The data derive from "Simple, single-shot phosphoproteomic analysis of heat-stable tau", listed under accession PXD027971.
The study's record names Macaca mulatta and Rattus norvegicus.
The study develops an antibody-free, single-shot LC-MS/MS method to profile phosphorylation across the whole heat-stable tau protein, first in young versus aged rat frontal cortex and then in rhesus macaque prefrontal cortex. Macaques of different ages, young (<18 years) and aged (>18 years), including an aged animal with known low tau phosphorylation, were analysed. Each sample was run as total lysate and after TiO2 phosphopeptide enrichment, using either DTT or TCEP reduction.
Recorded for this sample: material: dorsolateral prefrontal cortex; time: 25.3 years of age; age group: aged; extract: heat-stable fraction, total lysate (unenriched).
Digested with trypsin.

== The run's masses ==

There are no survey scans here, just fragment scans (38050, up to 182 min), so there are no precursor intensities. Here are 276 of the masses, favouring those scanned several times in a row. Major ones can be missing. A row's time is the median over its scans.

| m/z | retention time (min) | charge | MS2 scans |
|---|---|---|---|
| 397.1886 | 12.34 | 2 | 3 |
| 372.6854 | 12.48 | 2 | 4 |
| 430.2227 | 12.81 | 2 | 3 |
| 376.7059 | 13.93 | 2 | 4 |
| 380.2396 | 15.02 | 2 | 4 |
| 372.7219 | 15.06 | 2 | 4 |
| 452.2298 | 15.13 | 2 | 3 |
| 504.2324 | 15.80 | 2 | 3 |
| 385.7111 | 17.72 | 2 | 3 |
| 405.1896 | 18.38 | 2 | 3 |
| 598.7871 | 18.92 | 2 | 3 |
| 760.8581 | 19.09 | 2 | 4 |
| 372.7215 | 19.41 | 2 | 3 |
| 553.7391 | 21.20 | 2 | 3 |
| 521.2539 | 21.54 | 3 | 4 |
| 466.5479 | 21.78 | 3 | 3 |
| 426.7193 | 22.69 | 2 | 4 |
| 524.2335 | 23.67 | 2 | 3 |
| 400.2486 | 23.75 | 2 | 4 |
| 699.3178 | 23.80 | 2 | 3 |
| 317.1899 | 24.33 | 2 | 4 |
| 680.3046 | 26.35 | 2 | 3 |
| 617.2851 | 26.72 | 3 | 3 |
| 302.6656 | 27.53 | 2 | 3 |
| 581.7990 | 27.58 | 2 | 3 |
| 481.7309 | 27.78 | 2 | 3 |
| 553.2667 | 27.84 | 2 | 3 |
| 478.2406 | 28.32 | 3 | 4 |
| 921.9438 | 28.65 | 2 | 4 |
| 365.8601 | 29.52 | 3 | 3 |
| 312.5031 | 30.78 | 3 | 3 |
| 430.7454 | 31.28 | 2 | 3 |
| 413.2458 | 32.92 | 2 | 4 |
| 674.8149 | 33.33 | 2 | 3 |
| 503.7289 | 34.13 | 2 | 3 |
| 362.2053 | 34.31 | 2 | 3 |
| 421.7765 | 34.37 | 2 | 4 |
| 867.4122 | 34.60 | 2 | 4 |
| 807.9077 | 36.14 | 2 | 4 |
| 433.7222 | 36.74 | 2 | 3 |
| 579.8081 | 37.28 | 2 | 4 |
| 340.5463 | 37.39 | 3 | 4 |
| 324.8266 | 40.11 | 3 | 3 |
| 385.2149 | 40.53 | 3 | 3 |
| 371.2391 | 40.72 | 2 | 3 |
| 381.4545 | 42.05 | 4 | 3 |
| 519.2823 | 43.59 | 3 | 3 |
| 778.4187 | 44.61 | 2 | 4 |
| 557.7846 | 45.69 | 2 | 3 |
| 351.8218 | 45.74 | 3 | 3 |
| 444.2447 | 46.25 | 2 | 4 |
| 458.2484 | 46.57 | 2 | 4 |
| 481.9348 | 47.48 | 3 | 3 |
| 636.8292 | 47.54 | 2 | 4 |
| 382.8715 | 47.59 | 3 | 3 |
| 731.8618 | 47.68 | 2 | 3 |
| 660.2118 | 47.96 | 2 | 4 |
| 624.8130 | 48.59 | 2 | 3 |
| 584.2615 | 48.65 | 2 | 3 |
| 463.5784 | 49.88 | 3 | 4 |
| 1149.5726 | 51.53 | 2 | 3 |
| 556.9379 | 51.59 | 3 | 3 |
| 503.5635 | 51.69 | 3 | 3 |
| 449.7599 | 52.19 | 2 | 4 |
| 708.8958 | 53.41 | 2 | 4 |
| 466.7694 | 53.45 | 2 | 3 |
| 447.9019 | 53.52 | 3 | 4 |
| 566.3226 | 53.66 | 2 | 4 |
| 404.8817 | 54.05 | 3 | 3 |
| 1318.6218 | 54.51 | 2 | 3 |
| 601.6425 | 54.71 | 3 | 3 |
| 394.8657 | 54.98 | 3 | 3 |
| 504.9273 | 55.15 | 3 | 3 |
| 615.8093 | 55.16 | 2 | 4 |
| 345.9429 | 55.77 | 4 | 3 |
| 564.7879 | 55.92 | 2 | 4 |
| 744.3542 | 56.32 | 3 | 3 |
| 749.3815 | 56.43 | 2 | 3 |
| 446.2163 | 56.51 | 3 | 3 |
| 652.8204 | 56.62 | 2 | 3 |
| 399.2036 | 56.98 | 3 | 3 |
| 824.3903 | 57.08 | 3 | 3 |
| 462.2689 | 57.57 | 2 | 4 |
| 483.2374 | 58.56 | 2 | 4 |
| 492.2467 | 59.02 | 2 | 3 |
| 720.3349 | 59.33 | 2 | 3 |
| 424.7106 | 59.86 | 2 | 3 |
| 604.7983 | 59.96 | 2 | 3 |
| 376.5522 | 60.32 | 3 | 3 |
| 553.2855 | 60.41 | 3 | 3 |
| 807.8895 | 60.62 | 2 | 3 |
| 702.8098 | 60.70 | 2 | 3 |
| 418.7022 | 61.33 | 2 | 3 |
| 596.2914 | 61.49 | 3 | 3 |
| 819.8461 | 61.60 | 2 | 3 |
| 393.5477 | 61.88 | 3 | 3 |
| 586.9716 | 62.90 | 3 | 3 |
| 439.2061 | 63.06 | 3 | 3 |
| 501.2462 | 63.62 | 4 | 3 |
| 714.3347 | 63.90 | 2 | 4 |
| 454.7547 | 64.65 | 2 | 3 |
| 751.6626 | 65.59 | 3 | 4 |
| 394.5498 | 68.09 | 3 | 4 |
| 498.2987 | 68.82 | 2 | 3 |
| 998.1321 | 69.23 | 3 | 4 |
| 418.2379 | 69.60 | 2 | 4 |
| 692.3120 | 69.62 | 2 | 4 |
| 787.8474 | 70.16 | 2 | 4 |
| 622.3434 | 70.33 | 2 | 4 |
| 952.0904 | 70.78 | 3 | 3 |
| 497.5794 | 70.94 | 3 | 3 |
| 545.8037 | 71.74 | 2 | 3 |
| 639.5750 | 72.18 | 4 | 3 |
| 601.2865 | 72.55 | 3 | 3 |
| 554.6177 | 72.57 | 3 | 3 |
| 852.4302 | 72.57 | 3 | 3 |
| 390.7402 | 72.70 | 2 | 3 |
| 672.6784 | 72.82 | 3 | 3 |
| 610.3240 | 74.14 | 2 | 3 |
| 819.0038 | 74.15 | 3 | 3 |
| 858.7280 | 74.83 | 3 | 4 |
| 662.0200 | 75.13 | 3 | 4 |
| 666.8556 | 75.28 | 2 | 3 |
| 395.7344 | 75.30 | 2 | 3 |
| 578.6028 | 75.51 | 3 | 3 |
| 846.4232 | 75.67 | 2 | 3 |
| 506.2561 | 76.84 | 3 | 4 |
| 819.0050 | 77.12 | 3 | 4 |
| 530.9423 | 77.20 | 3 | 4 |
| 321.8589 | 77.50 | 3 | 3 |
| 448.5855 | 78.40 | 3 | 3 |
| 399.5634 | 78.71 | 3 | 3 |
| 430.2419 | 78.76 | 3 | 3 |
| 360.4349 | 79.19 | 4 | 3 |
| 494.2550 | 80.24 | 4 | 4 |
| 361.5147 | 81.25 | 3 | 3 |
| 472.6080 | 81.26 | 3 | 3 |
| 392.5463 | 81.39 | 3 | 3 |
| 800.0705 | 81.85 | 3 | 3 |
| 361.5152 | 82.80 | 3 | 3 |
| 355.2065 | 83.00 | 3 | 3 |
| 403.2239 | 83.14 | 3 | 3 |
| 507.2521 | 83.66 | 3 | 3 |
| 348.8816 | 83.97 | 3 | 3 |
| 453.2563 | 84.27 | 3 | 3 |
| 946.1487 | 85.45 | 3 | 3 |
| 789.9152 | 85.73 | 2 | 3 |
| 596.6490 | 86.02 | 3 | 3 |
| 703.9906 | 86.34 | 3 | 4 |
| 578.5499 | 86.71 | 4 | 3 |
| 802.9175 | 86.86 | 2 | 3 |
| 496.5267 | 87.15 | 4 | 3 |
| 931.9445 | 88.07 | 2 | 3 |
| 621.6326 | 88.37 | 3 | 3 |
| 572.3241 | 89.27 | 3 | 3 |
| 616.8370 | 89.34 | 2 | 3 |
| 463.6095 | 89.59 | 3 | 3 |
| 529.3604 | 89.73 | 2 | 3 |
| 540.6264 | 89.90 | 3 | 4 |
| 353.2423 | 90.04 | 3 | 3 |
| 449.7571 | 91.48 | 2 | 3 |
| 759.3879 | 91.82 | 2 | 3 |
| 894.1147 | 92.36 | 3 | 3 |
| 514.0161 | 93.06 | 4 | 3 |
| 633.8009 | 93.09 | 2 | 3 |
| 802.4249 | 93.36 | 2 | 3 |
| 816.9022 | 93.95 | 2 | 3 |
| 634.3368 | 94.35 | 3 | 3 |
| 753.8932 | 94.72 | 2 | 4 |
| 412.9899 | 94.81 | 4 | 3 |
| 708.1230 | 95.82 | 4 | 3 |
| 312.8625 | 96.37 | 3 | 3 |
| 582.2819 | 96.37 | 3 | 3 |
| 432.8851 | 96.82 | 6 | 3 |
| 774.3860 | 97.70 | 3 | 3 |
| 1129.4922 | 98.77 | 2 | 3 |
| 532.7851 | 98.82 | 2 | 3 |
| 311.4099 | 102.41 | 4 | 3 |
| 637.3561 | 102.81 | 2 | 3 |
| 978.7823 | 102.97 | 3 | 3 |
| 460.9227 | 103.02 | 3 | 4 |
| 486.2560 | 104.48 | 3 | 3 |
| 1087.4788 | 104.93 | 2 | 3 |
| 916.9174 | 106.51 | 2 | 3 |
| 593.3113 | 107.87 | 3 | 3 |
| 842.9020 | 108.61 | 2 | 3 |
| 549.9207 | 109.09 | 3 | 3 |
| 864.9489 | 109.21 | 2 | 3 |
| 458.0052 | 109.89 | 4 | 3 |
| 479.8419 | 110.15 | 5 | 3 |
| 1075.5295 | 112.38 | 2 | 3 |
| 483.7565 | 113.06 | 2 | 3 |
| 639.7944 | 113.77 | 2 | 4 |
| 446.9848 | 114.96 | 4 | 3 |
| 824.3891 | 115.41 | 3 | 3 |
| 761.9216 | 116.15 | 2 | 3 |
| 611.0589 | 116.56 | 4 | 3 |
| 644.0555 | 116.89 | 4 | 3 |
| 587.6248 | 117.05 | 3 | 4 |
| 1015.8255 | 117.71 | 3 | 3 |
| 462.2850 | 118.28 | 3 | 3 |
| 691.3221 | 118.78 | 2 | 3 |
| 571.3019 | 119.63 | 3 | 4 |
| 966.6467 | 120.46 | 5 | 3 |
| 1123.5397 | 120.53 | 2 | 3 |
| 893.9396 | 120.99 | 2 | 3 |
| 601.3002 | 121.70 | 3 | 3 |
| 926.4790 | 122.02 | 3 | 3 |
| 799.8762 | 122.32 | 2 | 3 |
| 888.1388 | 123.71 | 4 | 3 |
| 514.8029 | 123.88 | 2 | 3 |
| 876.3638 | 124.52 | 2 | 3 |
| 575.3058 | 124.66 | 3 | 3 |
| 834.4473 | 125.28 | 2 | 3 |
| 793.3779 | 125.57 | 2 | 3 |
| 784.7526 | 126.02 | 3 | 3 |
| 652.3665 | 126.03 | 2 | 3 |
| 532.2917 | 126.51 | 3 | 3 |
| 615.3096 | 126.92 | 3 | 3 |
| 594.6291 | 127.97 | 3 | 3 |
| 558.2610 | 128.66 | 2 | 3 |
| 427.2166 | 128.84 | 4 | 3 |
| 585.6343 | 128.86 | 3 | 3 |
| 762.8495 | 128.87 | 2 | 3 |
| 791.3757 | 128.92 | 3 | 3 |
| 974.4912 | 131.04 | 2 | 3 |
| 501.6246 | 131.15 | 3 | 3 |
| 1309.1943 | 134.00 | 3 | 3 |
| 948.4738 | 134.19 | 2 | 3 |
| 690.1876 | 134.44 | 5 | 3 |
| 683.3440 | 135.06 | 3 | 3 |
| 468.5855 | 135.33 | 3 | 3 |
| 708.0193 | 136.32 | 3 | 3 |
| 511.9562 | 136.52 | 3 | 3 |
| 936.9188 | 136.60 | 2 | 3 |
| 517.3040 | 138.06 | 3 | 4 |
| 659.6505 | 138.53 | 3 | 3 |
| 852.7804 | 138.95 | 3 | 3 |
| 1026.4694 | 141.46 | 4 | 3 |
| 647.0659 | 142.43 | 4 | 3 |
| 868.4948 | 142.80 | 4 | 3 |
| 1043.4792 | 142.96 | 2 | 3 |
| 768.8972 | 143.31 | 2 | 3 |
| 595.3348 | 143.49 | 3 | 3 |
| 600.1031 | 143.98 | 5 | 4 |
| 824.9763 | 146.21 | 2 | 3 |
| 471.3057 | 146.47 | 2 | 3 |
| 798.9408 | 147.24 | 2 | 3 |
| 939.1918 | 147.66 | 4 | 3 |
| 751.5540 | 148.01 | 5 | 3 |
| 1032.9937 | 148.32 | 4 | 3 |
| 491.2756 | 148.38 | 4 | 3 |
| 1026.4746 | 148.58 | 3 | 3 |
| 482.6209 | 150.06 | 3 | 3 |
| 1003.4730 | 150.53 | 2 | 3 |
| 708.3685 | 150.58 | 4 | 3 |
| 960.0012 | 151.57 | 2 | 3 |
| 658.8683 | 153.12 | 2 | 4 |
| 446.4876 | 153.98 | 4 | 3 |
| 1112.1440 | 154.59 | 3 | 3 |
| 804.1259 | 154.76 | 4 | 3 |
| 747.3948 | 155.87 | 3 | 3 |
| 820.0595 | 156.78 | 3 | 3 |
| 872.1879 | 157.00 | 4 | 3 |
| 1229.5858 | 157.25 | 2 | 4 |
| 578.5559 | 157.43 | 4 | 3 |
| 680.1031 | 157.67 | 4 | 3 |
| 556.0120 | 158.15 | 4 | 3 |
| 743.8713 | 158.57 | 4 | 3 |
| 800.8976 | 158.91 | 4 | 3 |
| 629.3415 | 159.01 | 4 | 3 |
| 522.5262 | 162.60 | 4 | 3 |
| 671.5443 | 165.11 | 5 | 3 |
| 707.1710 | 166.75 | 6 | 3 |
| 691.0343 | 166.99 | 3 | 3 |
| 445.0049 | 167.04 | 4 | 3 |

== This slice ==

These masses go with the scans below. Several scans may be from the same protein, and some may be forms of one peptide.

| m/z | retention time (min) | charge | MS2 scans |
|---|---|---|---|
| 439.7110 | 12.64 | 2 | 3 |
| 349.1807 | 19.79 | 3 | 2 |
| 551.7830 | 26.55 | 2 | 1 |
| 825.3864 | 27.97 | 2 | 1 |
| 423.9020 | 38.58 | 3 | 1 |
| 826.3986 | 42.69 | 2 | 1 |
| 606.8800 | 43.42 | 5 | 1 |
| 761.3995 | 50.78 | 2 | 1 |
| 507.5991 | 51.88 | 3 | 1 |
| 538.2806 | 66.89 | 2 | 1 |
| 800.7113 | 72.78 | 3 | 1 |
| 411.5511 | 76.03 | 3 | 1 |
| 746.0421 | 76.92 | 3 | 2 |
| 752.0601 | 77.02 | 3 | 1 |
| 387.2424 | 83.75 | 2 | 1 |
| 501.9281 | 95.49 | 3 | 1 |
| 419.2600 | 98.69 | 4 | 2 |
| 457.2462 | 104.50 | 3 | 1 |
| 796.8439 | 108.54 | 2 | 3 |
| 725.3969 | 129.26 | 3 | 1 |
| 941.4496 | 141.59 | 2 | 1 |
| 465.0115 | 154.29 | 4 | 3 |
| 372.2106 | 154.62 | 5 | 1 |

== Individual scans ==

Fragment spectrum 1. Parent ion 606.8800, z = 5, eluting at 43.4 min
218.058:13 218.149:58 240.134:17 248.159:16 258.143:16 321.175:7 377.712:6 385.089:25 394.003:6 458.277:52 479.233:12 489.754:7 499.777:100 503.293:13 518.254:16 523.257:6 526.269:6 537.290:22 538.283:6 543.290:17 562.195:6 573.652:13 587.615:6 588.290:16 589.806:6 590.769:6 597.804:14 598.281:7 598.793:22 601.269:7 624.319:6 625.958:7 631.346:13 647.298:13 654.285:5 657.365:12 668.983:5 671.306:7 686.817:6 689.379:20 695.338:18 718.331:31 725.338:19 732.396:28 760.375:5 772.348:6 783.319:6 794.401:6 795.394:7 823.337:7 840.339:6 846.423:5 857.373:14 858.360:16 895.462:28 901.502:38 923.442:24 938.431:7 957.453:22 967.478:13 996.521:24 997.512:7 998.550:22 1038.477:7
Plausible peptides: unidentified

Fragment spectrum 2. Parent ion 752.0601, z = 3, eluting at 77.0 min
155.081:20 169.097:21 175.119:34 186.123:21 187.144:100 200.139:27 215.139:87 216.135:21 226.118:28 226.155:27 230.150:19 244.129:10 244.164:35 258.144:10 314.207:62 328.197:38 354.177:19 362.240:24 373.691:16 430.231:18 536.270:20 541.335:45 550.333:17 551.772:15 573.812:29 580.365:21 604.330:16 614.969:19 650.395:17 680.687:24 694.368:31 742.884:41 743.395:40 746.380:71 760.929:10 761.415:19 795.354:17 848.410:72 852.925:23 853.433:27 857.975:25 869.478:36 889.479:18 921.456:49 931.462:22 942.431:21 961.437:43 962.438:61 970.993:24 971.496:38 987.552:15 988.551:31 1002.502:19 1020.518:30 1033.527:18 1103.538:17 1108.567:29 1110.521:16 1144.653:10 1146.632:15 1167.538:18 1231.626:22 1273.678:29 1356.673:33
Plausible peptides: unknown

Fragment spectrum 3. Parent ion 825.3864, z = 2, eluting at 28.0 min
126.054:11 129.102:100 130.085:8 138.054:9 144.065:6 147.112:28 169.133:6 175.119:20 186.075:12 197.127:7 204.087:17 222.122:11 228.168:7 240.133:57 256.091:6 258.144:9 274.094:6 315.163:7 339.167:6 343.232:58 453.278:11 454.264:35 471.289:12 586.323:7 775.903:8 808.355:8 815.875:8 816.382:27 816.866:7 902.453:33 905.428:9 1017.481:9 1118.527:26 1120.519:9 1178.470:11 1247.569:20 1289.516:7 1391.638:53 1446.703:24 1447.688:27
Plausible peptides:
* EKGSETDSTQDQPVK with an M+1 precursor (0.99)
Ion assignments: 129.10 is y1-H2O | 130.09 is y1-NH3 | 147.11 is y1 | 169.13 is internal PV-CO | 197.13 is internal PV | 228.17 is y2-H2O | 240.13 is b2-H2O | 258.14 is b2 | 315.16 is b3 | 343.23 is y3 | 453.28 is y4-H2O | 454.26 is y4-NH3 | 471.29 is y4 | 586.32 is y5 | 815.88 is prec-H2O²⁺ | 816.38 is prec-H2O²⁺ 13C | 902.45 is y8 | 1017.48 is y9 | 1118.53 is y10 | 1178.47 is b11 | 1247.57 is y11 | 1289.52 is b12-NH3

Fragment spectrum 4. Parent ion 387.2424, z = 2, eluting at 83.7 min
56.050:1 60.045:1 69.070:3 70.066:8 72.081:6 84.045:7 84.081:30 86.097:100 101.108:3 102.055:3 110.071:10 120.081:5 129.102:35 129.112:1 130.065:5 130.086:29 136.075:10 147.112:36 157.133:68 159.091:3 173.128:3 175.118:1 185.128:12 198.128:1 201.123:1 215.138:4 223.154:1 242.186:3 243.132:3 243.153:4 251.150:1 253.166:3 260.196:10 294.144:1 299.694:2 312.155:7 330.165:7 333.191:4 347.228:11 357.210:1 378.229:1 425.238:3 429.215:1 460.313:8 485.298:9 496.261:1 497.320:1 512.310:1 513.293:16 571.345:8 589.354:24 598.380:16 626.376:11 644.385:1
Plausible peptides:
* AIELSLK (0.85)
Ion assignments: 60.05 is S immonium | 84.05 is E-H2O immonium | 84.08 is K-NH3 immonium | 86.10 is L/I immonium | 101.11 is K immonium | 102.06 is E immonium | 129.10 is y1-H2O | 130.09 is y1-NH3 | 147.11 is y1 | 157.13 is a2 | 173.13 is internal LS-CO | 185.13 is b2 | 201.12 is internal LS | 215.14 is internal IE-CO | 242.19 is y2-H2O | 243.13 is internal IE | 260.20 is y2 | 312.16 is internal ELS-H2O | 330.17 is internal ELS | 347.23 is y3 | 460.31 is y4 | 571.35 is y5-H2O | 589.35 is y5

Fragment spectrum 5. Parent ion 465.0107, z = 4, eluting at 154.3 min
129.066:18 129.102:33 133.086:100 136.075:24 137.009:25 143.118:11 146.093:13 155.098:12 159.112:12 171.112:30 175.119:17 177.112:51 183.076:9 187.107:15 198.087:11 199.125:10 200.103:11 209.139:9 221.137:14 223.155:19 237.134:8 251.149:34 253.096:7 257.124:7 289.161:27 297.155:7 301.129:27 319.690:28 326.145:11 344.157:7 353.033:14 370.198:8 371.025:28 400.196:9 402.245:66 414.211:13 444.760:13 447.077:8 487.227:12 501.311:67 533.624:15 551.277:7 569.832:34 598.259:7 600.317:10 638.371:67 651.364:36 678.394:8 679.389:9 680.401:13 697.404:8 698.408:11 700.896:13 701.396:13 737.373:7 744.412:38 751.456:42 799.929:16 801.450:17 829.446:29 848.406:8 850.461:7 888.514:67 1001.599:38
Plausible peptides:
* LGAQSVYHLHIHVLGGR (0.99)
Ion assignments: 129.07 is internal GA | 136.08 is Y immonium | 143.12 is a2 | 159.11 is internal SV-CO | 171.11 is b2 | 175.12 is y1 | 187.11 is internal SV | 200.10 is internal AQ | 209.14 is internal HV-CO | 223.16 is internal HL-CO | 237.13 is internal HV | 251.15 is internal HL | 257.12 is internal GAQ | 289.16 is y3 | 301.13 is internal YH | 319.69 is y6²⁺ | 344.16 is internal GAQS | 400.20 is internal VYH | 402.25 is y4 | 414.21 is internal YHL | 444.76 is y8²⁺ | 487.23 is internal SVYH | 501.31 is y5 | 569.83 is y10²⁺ | 638.37 is y6 | 651.36 is y11²⁺ | 700.90 is y12²⁺ | 701.40 is y12²⁺ 13C | 744.41 is y13²⁺ | 751.46 is y7 | 799.93 is y14-NH3²⁺ | 888.51 is y8 | 1001.60 is y9

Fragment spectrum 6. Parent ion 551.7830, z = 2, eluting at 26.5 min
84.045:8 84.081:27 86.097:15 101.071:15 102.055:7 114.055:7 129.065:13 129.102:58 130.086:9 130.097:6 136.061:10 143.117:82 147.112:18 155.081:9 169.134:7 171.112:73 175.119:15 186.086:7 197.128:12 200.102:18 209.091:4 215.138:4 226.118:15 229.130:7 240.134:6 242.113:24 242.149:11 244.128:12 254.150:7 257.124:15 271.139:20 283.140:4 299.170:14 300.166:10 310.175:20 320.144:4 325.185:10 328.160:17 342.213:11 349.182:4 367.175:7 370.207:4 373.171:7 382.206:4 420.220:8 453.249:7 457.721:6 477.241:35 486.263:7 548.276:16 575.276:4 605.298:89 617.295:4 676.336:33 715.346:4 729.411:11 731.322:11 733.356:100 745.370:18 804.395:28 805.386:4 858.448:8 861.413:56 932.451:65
Plausible peptides:
* AVAGAGAGAGASSR (0.99)
Ion assignments: 101.07 is internal AG-CO | 129.07 is internal AG | 143.12 is a2 | 171.11 is b2 | 175.12 is y1 | 186.09 is internal GAG | 200.10 is internal AGA | 242.15 is b3 | 257.12 is internal AGAG | 299.17 is b4 | 342.21 is a5 | 349.18 is y3 | 370.21 is b5 | 420.22 is y4 | 457.72 is y12-H2O²⁺ | 477.24 is y5 | 548.28 is y6 | 605.30 is y7 | 676.34 is y8 | 715.35 is y9-H2O | 733.36 is y9 | 804.40 is y10 | 861.41 is y11 | 932.45 is y12

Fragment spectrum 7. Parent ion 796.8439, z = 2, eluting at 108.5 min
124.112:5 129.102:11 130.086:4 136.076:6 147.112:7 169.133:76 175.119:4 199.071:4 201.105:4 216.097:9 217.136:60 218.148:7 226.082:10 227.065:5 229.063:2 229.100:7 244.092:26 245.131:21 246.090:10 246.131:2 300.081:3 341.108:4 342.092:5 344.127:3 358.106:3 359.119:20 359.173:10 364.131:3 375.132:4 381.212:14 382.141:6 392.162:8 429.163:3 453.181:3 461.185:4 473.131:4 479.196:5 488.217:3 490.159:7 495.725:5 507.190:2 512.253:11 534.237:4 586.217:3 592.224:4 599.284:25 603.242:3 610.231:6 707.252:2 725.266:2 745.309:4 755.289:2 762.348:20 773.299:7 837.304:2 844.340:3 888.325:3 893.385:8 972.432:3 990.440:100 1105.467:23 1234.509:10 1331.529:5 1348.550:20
Plausible peptides:
* LMNEDPMYSMYAK (0.99)
Ion assignments: 129.10 is y1-H2O | 130.09 is y1-NH3 | 136.08 is Y immonium | 147.11 is y1 | 201.11 is internal PM-CO | 216.10 is internal NE-CO | 217.14 is a2 | 218.15 is y2 | 226.08 is internal NE-H2O | 229.10 is internal PM | 244.09 is internal NE | 245.13 is b2 | 246.09 is internal MN | 341.11 is internal NED-H2O | 344.13 is internal DPM | 359.12 is internal NED | 359.17 is b3 | 364.13 is internal MYS-H2O | 375.13 is internal MNE | 381.21 is y3 | 382.14 is internal MYS | 392.16 is internal PMY | 453.18 is internal SMYA | 479.20 is internal PMYS | 488.22 is b4 | 490.16 is internal MNED | 495.73 is y8²⁺ | 507.19 is internal DPMY | 512.25 is y4 | 586.22 is b5-NH3 | 599.28 is y5 | 603.24 is b5 | 610.23 is internal PMYSM | 762.35 is y6 | 773.30 is internal PMYSMY | 893.39 is y7 | 972.43 is y8-H2O | 990.44 is y8 | 1105.47 is y9 | 1234.51 is y10 | 1331.53 is y11-NH3 | 1348.55 is y11

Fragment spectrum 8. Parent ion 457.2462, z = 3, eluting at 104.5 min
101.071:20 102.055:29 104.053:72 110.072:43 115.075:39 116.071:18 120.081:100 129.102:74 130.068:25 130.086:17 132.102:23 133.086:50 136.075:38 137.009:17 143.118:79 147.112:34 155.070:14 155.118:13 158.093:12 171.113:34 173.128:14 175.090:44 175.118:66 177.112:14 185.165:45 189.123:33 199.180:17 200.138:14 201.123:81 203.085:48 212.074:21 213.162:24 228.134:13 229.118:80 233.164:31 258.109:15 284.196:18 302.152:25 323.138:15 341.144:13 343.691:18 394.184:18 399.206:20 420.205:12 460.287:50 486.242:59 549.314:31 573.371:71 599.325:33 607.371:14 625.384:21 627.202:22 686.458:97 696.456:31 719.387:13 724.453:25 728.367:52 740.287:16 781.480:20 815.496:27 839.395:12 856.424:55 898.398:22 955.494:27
Plausible peptides:
* MAVLVQELSSHR (0.99)
Ion assignments: 101.07 is Q immonium | 102.06 is E immonium | 104.05 is M immonium | 110.07 is H immonium | 158.09 is y1-NH3 | 175.09 is a2 | 175.12 is y1 | 203.09 is b2 | 284.20 is internal AVL | 302.15 is b3 | 399.21 is y3 | 420.21 is y7-NH3²⁺ | 486.24 is y4 | 599.33 is y5 | 728.37 is y6 | 839.40 is y7-NH3 | 856.42 is y7 | 955.49 is y8
Probably co-isolated: VEILTALR [z=2] - 229.12 is b2 | 460.29 is y4 | 573.37 is y5 | 686.46 is y6 | 815.50 is y7

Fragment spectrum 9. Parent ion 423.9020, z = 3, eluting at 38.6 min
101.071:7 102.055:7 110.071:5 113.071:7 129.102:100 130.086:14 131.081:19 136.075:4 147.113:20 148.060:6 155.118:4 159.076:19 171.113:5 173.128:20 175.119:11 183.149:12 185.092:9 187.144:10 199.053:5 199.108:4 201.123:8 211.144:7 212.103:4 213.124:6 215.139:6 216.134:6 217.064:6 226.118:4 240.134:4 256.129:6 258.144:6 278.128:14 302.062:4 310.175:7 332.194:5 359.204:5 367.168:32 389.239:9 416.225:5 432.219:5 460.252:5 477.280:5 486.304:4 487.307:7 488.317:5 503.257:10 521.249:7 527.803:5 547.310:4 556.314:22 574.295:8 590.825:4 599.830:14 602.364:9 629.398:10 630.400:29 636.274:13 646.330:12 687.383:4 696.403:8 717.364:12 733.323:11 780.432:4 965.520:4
Plausible peptides:
* ASGTTRPGPLGQK (0.99)
Ion assignments: 101.07 is Q immonium | 129.10 is y1-H2O | 130.09 is y1-NH3 | 131.08 is a2 | 147.11 is y1 | 159.08 is b2 | 258.14 is y2-NH3 | 332.19 is y3 | 359.20 is internal TTR | 416.23 is internal GTTR | 477.28 is y9²⁺ | 527.80 is y10²⁺ | 547.31 is y11-H2O²⁺ | 556.31 is y11²⁺ | 574.30 is b6 | 590.83 is y12-H2O²⁺ | 599.83 is y12²⁺ | 696.40 is y7

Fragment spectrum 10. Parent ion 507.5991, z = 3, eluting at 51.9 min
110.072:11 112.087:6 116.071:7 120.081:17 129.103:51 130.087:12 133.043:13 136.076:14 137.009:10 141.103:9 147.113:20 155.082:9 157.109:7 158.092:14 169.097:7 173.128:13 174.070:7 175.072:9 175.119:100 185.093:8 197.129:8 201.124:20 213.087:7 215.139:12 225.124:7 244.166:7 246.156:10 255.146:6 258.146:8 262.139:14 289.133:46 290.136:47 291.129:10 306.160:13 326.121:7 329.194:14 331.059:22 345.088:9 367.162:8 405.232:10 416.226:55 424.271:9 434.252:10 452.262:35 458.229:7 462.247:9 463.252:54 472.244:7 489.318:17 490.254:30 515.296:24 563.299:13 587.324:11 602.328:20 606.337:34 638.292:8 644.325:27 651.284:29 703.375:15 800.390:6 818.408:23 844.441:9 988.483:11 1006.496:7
Plausible peptides:
* RPPTPGPDTSVSGPR (0.99)
Ion assignments: 112.09 is R-NH3 immonium | 157.11 is y1-H2O | 158.09 is y1-NH3 | 175.12 is y1 | 255.15 is y2-NH3 | 329.19 is y3 | 367.16 is internal PGPD | 416.23 is y4 | 424.27 is a4 | 434.25 is b4-H2O | 452.26 is b4 | 458.23 is y9²⁺ | 515.30 is y5 | 602.33 is y6 | 606.34 is b6 | 818.41 is b8 | 988.48 is b10-H2O | 1006.50 is b10

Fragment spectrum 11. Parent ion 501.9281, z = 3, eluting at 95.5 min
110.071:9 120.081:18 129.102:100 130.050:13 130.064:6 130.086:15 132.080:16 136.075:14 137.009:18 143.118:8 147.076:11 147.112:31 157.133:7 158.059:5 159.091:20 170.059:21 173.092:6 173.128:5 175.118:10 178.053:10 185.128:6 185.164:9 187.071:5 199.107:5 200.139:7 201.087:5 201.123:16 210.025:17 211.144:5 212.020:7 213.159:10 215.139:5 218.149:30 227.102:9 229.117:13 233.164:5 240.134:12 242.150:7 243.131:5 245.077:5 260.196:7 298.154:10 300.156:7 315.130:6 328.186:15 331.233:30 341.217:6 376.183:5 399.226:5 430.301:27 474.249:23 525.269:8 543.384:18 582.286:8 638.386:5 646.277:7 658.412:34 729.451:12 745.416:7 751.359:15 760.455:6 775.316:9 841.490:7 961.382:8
Plausible peptides:
* WKDTDEADLVLAK (0.99)
Ion assignments: 129.10 is y1-H2O | 130.09 is y1-NH3 | 147.11 is y1 | 159.09 is W immonium | 200.14 is y2-H2O | 201.12 is y2-NH3 | 218.15 is y2 | 298.15 is b2-NH3 | 300.16 is internal ADL | 315.13 is b5-NH3²⁺ | 328.19 is internal DLV | 331.23 is y3 | 399.23 is internal ADLV | 430.30 is y4 | 543.38 is y5 | 646.28 is b5 | 658.41 is y6 | 729.45 is y7 | 775.32 is b6 | 961.38 is b8

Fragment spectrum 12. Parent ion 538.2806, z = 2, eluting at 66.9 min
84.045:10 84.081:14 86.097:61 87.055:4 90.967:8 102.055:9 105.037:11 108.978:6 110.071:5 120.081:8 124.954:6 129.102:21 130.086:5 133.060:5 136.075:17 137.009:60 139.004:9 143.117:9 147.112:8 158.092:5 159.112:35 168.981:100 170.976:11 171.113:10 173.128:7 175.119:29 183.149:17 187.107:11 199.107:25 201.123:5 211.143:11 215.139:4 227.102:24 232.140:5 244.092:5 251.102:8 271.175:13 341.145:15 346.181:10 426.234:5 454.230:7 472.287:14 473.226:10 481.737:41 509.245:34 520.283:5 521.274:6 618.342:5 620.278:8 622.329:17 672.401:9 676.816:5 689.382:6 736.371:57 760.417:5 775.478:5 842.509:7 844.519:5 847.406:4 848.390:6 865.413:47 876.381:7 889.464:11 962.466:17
Plausible peptides:
* LPENLYNGR (0.99)
Ion assignments: 84.05 is E-H2O immonium | 86.10 is L/I immonium | 87.06 is N immonium | 102.06 is E immonium | 136.08 is Y immonium | 158.09 is y1-NH3 | 175.12 is y1 | 183.15 is a2 | 199.11 is internal PE-CO | 211.14 is b2 | 227.10 is internal PE | 232.14 is y2 | 244.09 is internal EN | 341.15 is internal PEN | 346.18 is y3 | 426.23 is a4 | 454.23 is b4 | 473.23 is y8-NH3²⁺ | 481.74 is y8²⁺ | 509.25 is y4 | 622.33 is y5 | 736.37 is y6 | 847.41 is y7-H2O | 848.39 is y7-NH3 | 865.41 is y7 | 962.47 is y8

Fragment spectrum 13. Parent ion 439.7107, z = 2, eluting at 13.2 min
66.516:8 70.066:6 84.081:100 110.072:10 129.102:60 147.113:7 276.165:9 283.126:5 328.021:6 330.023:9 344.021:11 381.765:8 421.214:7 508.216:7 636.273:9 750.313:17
Plausible peptides:
* KNQPPS(ph)K (0.99)
Ion assignments: 70.07 is P immonium | 84.08 is K-NH3 immonium | 129.10 is y1-H2O | 147.11 is y1 | 508.22 is y4 | 636.27 is y5 | 750.31 is y6

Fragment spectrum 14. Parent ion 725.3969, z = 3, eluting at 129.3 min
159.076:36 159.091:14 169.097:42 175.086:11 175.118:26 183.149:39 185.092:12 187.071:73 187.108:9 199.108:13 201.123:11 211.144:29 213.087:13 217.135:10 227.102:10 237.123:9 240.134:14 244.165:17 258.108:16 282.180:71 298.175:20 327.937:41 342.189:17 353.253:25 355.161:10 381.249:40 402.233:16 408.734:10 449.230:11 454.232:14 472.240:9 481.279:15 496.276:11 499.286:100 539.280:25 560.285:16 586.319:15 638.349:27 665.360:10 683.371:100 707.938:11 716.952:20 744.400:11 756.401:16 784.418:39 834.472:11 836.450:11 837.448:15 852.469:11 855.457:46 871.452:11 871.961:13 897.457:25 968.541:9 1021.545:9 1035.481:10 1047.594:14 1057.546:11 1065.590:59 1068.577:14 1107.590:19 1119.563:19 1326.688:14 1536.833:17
Plausible peptides:
* DAAPALVPLSSSPLATPSPPGTK (0.99)
Ion assignments: 159.08 is a2 | 169.10 is internal AP | 183.15 is internal PL-CO | 185.09 is internal SP | 187.07 is b2 | 199.11 is internal TP | 201.12 is internal LS | 211.14 is internal PL | 240.13 is internal AAP | 258.11 is b3 | 282.18 is internal PAL | 298.18 is internal PLS | 342.19 is y7²⁺ | 355.16 is b4 | 381.25 is internal PALV | 402.23 is y4 | 472.24 is internal PLSSS | 481.28 is y5-H2O | 499.29 is y5 | 539.28 is b6 | 586.32 is y6 | 638.35 is b7 | 665.36 is y7-H2O | 683.37 is y7 | 784.42 is y8 | 837.45 is y9-H2O | 855.46 is y9 | 968.54 is y10 | 1065.59 is y11 | 1326.69 is y14 | 1536.83 is y16

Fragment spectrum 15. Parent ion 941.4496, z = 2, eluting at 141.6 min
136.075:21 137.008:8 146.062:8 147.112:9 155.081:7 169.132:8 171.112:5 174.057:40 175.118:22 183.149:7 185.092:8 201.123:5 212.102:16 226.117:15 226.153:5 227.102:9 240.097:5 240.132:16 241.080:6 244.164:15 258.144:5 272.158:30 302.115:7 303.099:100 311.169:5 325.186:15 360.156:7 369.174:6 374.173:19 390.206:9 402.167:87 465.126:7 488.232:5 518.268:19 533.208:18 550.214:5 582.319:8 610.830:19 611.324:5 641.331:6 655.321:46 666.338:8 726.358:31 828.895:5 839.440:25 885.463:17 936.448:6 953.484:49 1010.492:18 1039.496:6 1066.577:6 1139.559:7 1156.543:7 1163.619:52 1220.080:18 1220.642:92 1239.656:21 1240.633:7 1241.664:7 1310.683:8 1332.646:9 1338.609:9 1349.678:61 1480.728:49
Plausible peptides:
* (ac)-MEVMEGPLNLAHQQSR (0.99)
Ion assignments: 146.06 is a1 | 155.08 is internal GP | 174.06 is b1 | 175.12 is y1 | 303.10 is b2 | 325.19 is internal PLN | 360.16 is internal EVM | 374.17 is a3 | 390.21 is y3 | 402.17 is b3 | 518.27 is y4 | 533.21 is b4 | 582.32 is y10²⁺ | 610.83 is y11²⁺ | 655.32 is y5 | 666.34 is y12-H2O²⁺ | 726.36 is y6 | 839.44 is y7 | 936.45 is y8-NH3 | 953.48 is y8 | 1066.58 is y9 | 1156.54 is b10 | 1163.62 is y10 | 1220.64 is y11 | 1332.65 is y12-NH3 | 1349.68 is y12 | 1480.73 is y13

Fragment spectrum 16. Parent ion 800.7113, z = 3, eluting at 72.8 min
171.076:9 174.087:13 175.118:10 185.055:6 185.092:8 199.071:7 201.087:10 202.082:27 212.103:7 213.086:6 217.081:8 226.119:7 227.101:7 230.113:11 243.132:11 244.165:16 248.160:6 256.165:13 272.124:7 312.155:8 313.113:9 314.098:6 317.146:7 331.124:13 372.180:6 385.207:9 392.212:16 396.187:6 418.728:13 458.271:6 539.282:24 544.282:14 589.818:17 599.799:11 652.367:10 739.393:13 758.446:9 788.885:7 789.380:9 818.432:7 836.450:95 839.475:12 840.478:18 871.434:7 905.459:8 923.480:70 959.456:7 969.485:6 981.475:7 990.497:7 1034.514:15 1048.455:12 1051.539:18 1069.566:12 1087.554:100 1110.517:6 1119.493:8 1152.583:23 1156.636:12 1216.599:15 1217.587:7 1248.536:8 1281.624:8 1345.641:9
Plausible peptides:
* NSESESNKTAAETQSPSLFGSTK (0.99)
Ion assignments: 174.09 is a2 | 185.06 is b2-NH3 | 185.09 is internal SP | 199.07 is internal SE-H2O | 201.09 is internal AE | 202.08 is b2 | 212.10 is internal TQ-H2O | 217.08 is internal SE | 230.11 is internal TQ | 248.16 is y2 | 272.12 is internal AAE | 313.11 is b3-H2O | 314.10 is b3-NH3 | 317.15 is internal TQS | 331.12 is b3 | 385.21 is internal SPSL | 392.21 is y4 | 418.73 is y8²⁺ | 539.28 is y5 | 652.37 is y6 | 739.39 is y7 | 818.43 is y8-H2O | 836.45 is y8 | 905.46 is y9-H2O | 923.48 is y9 | 1034.51 is y10-NH3 | 1048.46 is b10 | 1051.54 is y10 | 1119.49 is b11 | 1152.58 is y11 | 1248.54 is b12 | 1281.62 is y12

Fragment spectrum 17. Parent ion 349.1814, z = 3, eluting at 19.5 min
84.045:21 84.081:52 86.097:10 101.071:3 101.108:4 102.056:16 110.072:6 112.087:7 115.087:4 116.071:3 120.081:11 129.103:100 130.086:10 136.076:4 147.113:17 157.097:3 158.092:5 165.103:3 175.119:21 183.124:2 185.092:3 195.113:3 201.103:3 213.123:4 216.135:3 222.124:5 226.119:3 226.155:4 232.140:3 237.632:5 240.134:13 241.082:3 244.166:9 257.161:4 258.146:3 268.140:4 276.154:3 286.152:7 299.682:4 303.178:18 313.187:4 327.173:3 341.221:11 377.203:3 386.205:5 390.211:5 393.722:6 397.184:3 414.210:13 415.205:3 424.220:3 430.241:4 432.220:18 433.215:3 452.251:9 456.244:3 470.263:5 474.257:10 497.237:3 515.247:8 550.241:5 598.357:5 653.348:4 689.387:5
Plausible peptides:
* KQEEVEQR (0.99)
Ion assignments: 84.05 is E-H2O immonium | 84.08 is K-NH3 immonium | 101.07 is Q immonium | 101.11 is a1 | 102.06 is E immonium | 112.09 is R-NH3 immonium | 120.08 is b2-H2O²⁺ | 158.09 is y1-NH3 | 175.12 is y1 | 185.09 is b3-NH3²⁺ | 240.13 is b2-NH3 | 257.16 is b2 | 286.15 is y2-NH3 | 303.18 is y2 | 386.21 is b3 | 414.21 is y3-H2O | 432.22 is y3 | 497.24 is b4-H2O | 515.25 is b4

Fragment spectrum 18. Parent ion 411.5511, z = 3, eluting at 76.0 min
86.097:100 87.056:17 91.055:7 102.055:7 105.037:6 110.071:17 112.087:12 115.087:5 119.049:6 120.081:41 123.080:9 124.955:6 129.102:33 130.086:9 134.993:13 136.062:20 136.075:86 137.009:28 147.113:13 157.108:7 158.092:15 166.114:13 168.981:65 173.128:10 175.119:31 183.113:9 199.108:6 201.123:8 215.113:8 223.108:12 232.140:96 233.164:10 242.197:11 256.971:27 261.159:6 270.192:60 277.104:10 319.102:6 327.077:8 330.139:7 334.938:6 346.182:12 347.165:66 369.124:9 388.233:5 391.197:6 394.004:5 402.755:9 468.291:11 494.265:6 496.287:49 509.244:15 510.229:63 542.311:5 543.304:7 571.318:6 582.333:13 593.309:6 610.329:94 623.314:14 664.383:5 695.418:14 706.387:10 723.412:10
Plausible peptides:
* RLPENLYN(deam)GR (0.99)
Ion assignments: 86.10 is L/I immonium | 87.06 is N immonium | 102.06 is E immonium | 112.09 is R-NH3 immonium | 136.08 is Y immonium | 157.11 is y1-H2O | 158.09 is y1-NH3 | 175.12 is y1 | 215.11 is y2-NH3 | 232.14 is y2 | 242.20 is a2 | 270.19 is b2 | 330.14 is y3-NH3 | 347.17 is y3 | 391.20 is internal NLY | 468.29 is a4 | 496.29 is b4 | 510.23 is y4 | 582.33 is a5 | 593.31 is b5-NH3 | 610.33 is b5 | 623.31 is y5 | 695.42 is a6 | 706.39 is b6-NH3 | 723.41 is b6

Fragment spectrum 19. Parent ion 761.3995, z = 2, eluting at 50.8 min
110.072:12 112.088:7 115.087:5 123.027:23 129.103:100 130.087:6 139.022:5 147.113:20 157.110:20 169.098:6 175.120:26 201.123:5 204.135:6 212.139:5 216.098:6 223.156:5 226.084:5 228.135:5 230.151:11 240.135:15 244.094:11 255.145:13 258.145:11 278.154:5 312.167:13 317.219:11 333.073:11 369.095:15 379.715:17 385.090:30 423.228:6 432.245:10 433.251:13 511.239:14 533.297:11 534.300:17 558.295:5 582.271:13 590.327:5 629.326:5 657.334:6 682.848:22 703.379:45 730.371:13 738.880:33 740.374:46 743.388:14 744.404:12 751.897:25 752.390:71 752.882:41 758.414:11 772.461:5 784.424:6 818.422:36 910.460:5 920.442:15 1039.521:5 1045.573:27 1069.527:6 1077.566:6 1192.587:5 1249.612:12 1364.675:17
Plausible peptides:
* RPPTPGPDTSVSGPR with an M+1 precursor (0.99)
Ion assignments: 112.09 is R-NH3 immonium | 157.11 is y1-H2O | 175.12 is y1 | 255.15 is y2-NH3 | 312.17 is y3-NH3 | 682.85 is y14²⁺ | 703.38 is b7 | 751.90 is prec-H2O²⁺ | 752.39 is prec-NH3²⁺ | 818.42 is b8 | 1069.53 is y11 | 1192.59 is b12 | 1249.61 is b13 | 1364.68 is y14

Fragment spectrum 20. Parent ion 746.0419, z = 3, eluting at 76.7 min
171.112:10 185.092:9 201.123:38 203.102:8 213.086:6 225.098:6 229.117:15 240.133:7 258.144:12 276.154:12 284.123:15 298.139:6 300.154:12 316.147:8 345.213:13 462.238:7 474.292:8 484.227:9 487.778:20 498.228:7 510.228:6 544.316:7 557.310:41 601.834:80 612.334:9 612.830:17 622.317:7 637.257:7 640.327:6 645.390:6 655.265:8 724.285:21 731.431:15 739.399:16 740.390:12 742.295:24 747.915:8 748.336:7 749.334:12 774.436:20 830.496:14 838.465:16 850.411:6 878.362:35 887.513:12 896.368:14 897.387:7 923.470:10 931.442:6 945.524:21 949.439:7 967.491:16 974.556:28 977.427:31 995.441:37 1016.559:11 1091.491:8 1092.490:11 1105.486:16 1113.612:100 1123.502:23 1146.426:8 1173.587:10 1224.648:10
Plausible peptides:
* ETGTEHSPGVQPADVKEVVEK (0.99)
Ion assignments: 185.09 is internal SP | 201.12 is internal EV-CO | 203.10 is a2 | 213.09 is b2-H2O | 225.10 is internal HS | 229.12 is internal EV | 258.14 is y2-H2O | 276.15 is y2 | 284.12 is internal PAD | 474.29 is y4 | 498.23 is b10²⁺ | 557.31 is y10²⁺ | 612.33 is y11-H2O²⁺ | 612.83 is y11-NH3²⁺ | 637.26 is b6-H2O | 640.33 is internal PADVKE | 655.27 is b6 | 724.29 is b7-H2O | 731.43 is y6 | 739.40 is y14-NH3²⁺ | 742.30 is b7 | 747.92 is y14²⁺ | 830.50 is y7 | 878.36 is b9-H2O | 896.37 is b9 | 931.44 is b18²⁺ | 945.52 is y8 | 977.43 is b10-H2O | 995.44 is b10 | 1016.56 is y9 | 1105.49 is b11-H2O | 1113.61 is y10 | 1123.50 is b11 | 1224.65 is y11-NH3

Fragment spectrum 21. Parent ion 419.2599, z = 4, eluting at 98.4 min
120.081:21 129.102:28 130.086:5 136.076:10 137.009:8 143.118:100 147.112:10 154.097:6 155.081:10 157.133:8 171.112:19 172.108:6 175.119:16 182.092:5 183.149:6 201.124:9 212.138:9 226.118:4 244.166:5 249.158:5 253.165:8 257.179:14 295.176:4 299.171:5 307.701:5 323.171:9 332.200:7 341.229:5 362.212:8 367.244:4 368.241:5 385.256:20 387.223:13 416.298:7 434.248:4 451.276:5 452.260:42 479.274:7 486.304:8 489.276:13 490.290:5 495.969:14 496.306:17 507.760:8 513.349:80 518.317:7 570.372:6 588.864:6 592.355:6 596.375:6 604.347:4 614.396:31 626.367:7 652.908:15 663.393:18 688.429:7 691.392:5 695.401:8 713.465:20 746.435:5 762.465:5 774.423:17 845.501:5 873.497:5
Plausible peptides:
* GLQALRPPQVTPLRK (0.99)
Ion assignments: 129.10 is y1-H2O | 130.09 is y1-NH3 | 143.12 is a2 | 147.11 is y1 | 171.11 is b2 | 201.12 is internal VT | 226.12 is internal PQ | 257.18 is y4²⁺ | 299.17 is b3 | 307.70 is y5²⁺ | 323.17 is internal PPQ | 341.23 is internal ALR | 367.24 is internal LRP | 416.30 is y3 | 479.27 is internal RPPQ | 513.35 is y4 | 518.32 is y9²⁺ | 596.38 is y10²⁺ | 614.40 is y5 | 652.91 is y11²⁺ | 688.43 is y12²⁺ | 713.47 is y6

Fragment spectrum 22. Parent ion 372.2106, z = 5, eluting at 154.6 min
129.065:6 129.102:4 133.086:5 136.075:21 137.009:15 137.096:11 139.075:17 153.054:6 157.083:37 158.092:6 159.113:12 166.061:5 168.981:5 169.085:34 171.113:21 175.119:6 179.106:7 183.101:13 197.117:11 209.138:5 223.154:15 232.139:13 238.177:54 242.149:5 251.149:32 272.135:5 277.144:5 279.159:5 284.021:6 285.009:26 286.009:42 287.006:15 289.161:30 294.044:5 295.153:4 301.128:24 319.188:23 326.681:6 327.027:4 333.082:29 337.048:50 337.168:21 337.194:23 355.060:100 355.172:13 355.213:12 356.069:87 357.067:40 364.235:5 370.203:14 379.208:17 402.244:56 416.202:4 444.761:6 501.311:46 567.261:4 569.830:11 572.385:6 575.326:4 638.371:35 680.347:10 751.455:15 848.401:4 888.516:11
The same neutral mass as scan 5, in a different charge state and at about the same time. Shared peaks include scan 5's y3, y4, y5, y6, y7, y8, y8²⁺ and y10²⁺.
Plausible peptides:
* LGAQSVYHLHIHVLGGR (0.99)
Ion assignments: 136.08 is Y immonium | 158.09 is y1-NH3 | 171.11 is b2 | 175.12 is y1 | 232.14 is y2 | 242.15 is b3 | 272.14 is y3-NH3 | 289.16 is y3 | 364.24 is internal LHI | 370.20 is b4 | 402.24 is y4 | 444.76 is y8²⁺ | 501.31 is y5 | 569.83 is y10²⁺ | 638.37 is y6 | 751.46 is y7 | 888.52 is y8

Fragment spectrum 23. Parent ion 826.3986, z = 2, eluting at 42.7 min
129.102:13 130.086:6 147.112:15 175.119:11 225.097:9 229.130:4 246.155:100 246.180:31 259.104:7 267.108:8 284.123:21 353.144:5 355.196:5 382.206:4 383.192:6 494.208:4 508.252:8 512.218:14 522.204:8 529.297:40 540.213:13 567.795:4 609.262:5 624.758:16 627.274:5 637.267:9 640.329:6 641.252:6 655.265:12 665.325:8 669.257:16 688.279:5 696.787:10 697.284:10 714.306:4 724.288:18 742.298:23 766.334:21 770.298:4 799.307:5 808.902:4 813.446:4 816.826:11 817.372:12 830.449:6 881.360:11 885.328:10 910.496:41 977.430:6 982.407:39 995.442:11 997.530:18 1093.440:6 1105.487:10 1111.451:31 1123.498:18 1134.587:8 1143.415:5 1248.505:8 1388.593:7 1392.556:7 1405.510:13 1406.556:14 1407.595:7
Relative to scan 20, this peptide measures about 584.32 Da lighter. Shared peaks include scan 20's b6, b7, b10 and b11. Shifted by that mass: scan 20's y6 to 147.11 (y1 here), y7 to 246.18 (y2 here), y10 to 529.30 (y5 here).
Plausible peptides:
* ETGTEHSPGVQPADVK (0.99)
Ion assignments: 129.10 is y1-H2O | 130.09 is y1-NH3 | 147.11 is y1 | 246.18 is y2 | 284.12 is internal PAD | 382.21 is internal PGVQ | 383.19 is internal PADV | 529.30 is y5 | 567.80 is y11²⁺ | 627.27 is a6 | 640.33 is y6-NH3 | 655.27 is b6 | 714.31 is a7 | 724.29 is b7-H2O | 742.30 is b7 | 813.45 is y8 | 910.50 is y9 | 977.43 is b10-H2O | 995.44 is b10 | 997.53 is y10 | 1105.49 is b11-H2O | 1123.50 is b11 | 1134.59 is y11 | 1388.59 is b14-H2O

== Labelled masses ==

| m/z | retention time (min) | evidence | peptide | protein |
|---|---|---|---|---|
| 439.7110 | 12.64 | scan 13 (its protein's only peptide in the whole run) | KNQPPS(ph)K | Isg20l2 (rests on one peptide) |
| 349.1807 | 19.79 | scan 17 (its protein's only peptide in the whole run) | KQEEVEQR | Protein preY, mitochondrial (A0A8J8XDQ7) (rests on one peptide) |
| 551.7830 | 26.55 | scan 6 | AVAGAGAGAGASSR | PRR36 |
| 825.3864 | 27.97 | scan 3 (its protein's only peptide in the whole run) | EKGSETDSTQDQPVK with an M+1 precursor | NMT1 (rests on one peptide) |
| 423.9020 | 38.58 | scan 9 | ASGTTRPGPLGQK | PRR36 |
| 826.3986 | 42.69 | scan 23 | ETGTEHSPGVQPADVK | Mth938 domain-containing protein (A0A8J8YAY0) |
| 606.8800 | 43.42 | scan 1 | not assigned | - |
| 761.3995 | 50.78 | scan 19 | RPPTPGPDTSVSGPR with an M+1 precursor | PRR36 |
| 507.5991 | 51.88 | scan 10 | RPPTPGPDTSVSGPR | PRR36 |
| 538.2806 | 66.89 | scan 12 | LPENLYNGR | Cytochrome b-c1 complex subunit 7 (G7MZT3) |
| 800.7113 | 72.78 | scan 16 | NSESESNKTAAETQSPSLFGSTK | NUP50 |
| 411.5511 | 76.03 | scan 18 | RLPENLYN(deam)GR | Cytochrome b-c1 complex subunit 7 (G7MZT3) |
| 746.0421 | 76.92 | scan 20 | ETGTEHSPGVQPADVKEVVEK | Mth938 domain-containing protein (A0A8J8YAY0) |
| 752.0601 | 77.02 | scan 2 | not assigned | - |
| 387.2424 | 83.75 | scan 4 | AIELSLK | STAM |
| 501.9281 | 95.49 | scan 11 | WKDTDEADLVLAK | CBX5 |
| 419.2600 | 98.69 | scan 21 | GLQALRPPQVTPLRK | PRR36 |
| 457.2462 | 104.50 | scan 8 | MAVLVQELSSHR | Steroid receptor RNA activator 1 (A0A8J8Y1Y9) |
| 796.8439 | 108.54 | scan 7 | LMNEDPMYSMYAK | STAM |
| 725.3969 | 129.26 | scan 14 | DAAPALVPLSSSPLATPSPPGTK | PRR36 |
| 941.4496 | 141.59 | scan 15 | (ac)-MEVMEGPLNLAHQQSR | NRBF2 |
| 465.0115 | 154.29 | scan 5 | LGAQSVYHLHIHVLGGR | HINT2 |
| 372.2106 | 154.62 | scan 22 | LGAQSVYHLHIHVLGGR | HINT2 |

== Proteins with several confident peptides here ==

- Scans 4 and 7: 2 peptides of Signal transducing adapter molecule 1 (STAM, H9ESU1). These scans cover residues 179-185 and 374-386 of its 540 residues.
- Scans 6, 9, 10, 14, 19 and 21: 5 peptides of Proline rich 36 (PRR36, F7AVI8). These scans cover residues 119-131, 275-312, 1057-1071 and 1204-1217 of its 1326 residues.
- Scans 12 and 18: 2 peptides of Cytochrome b-c1 complex subunit 7 (EGK_19143, G7MZT3). These scans cover residues 50-59 of its 111 residues.
- Scans 20 and 23: 2 peptides of Mth938 domain-containing protein (EGK_06711, A0A8J8YAY0). These scans cover residues 40-60 of its 122 residues.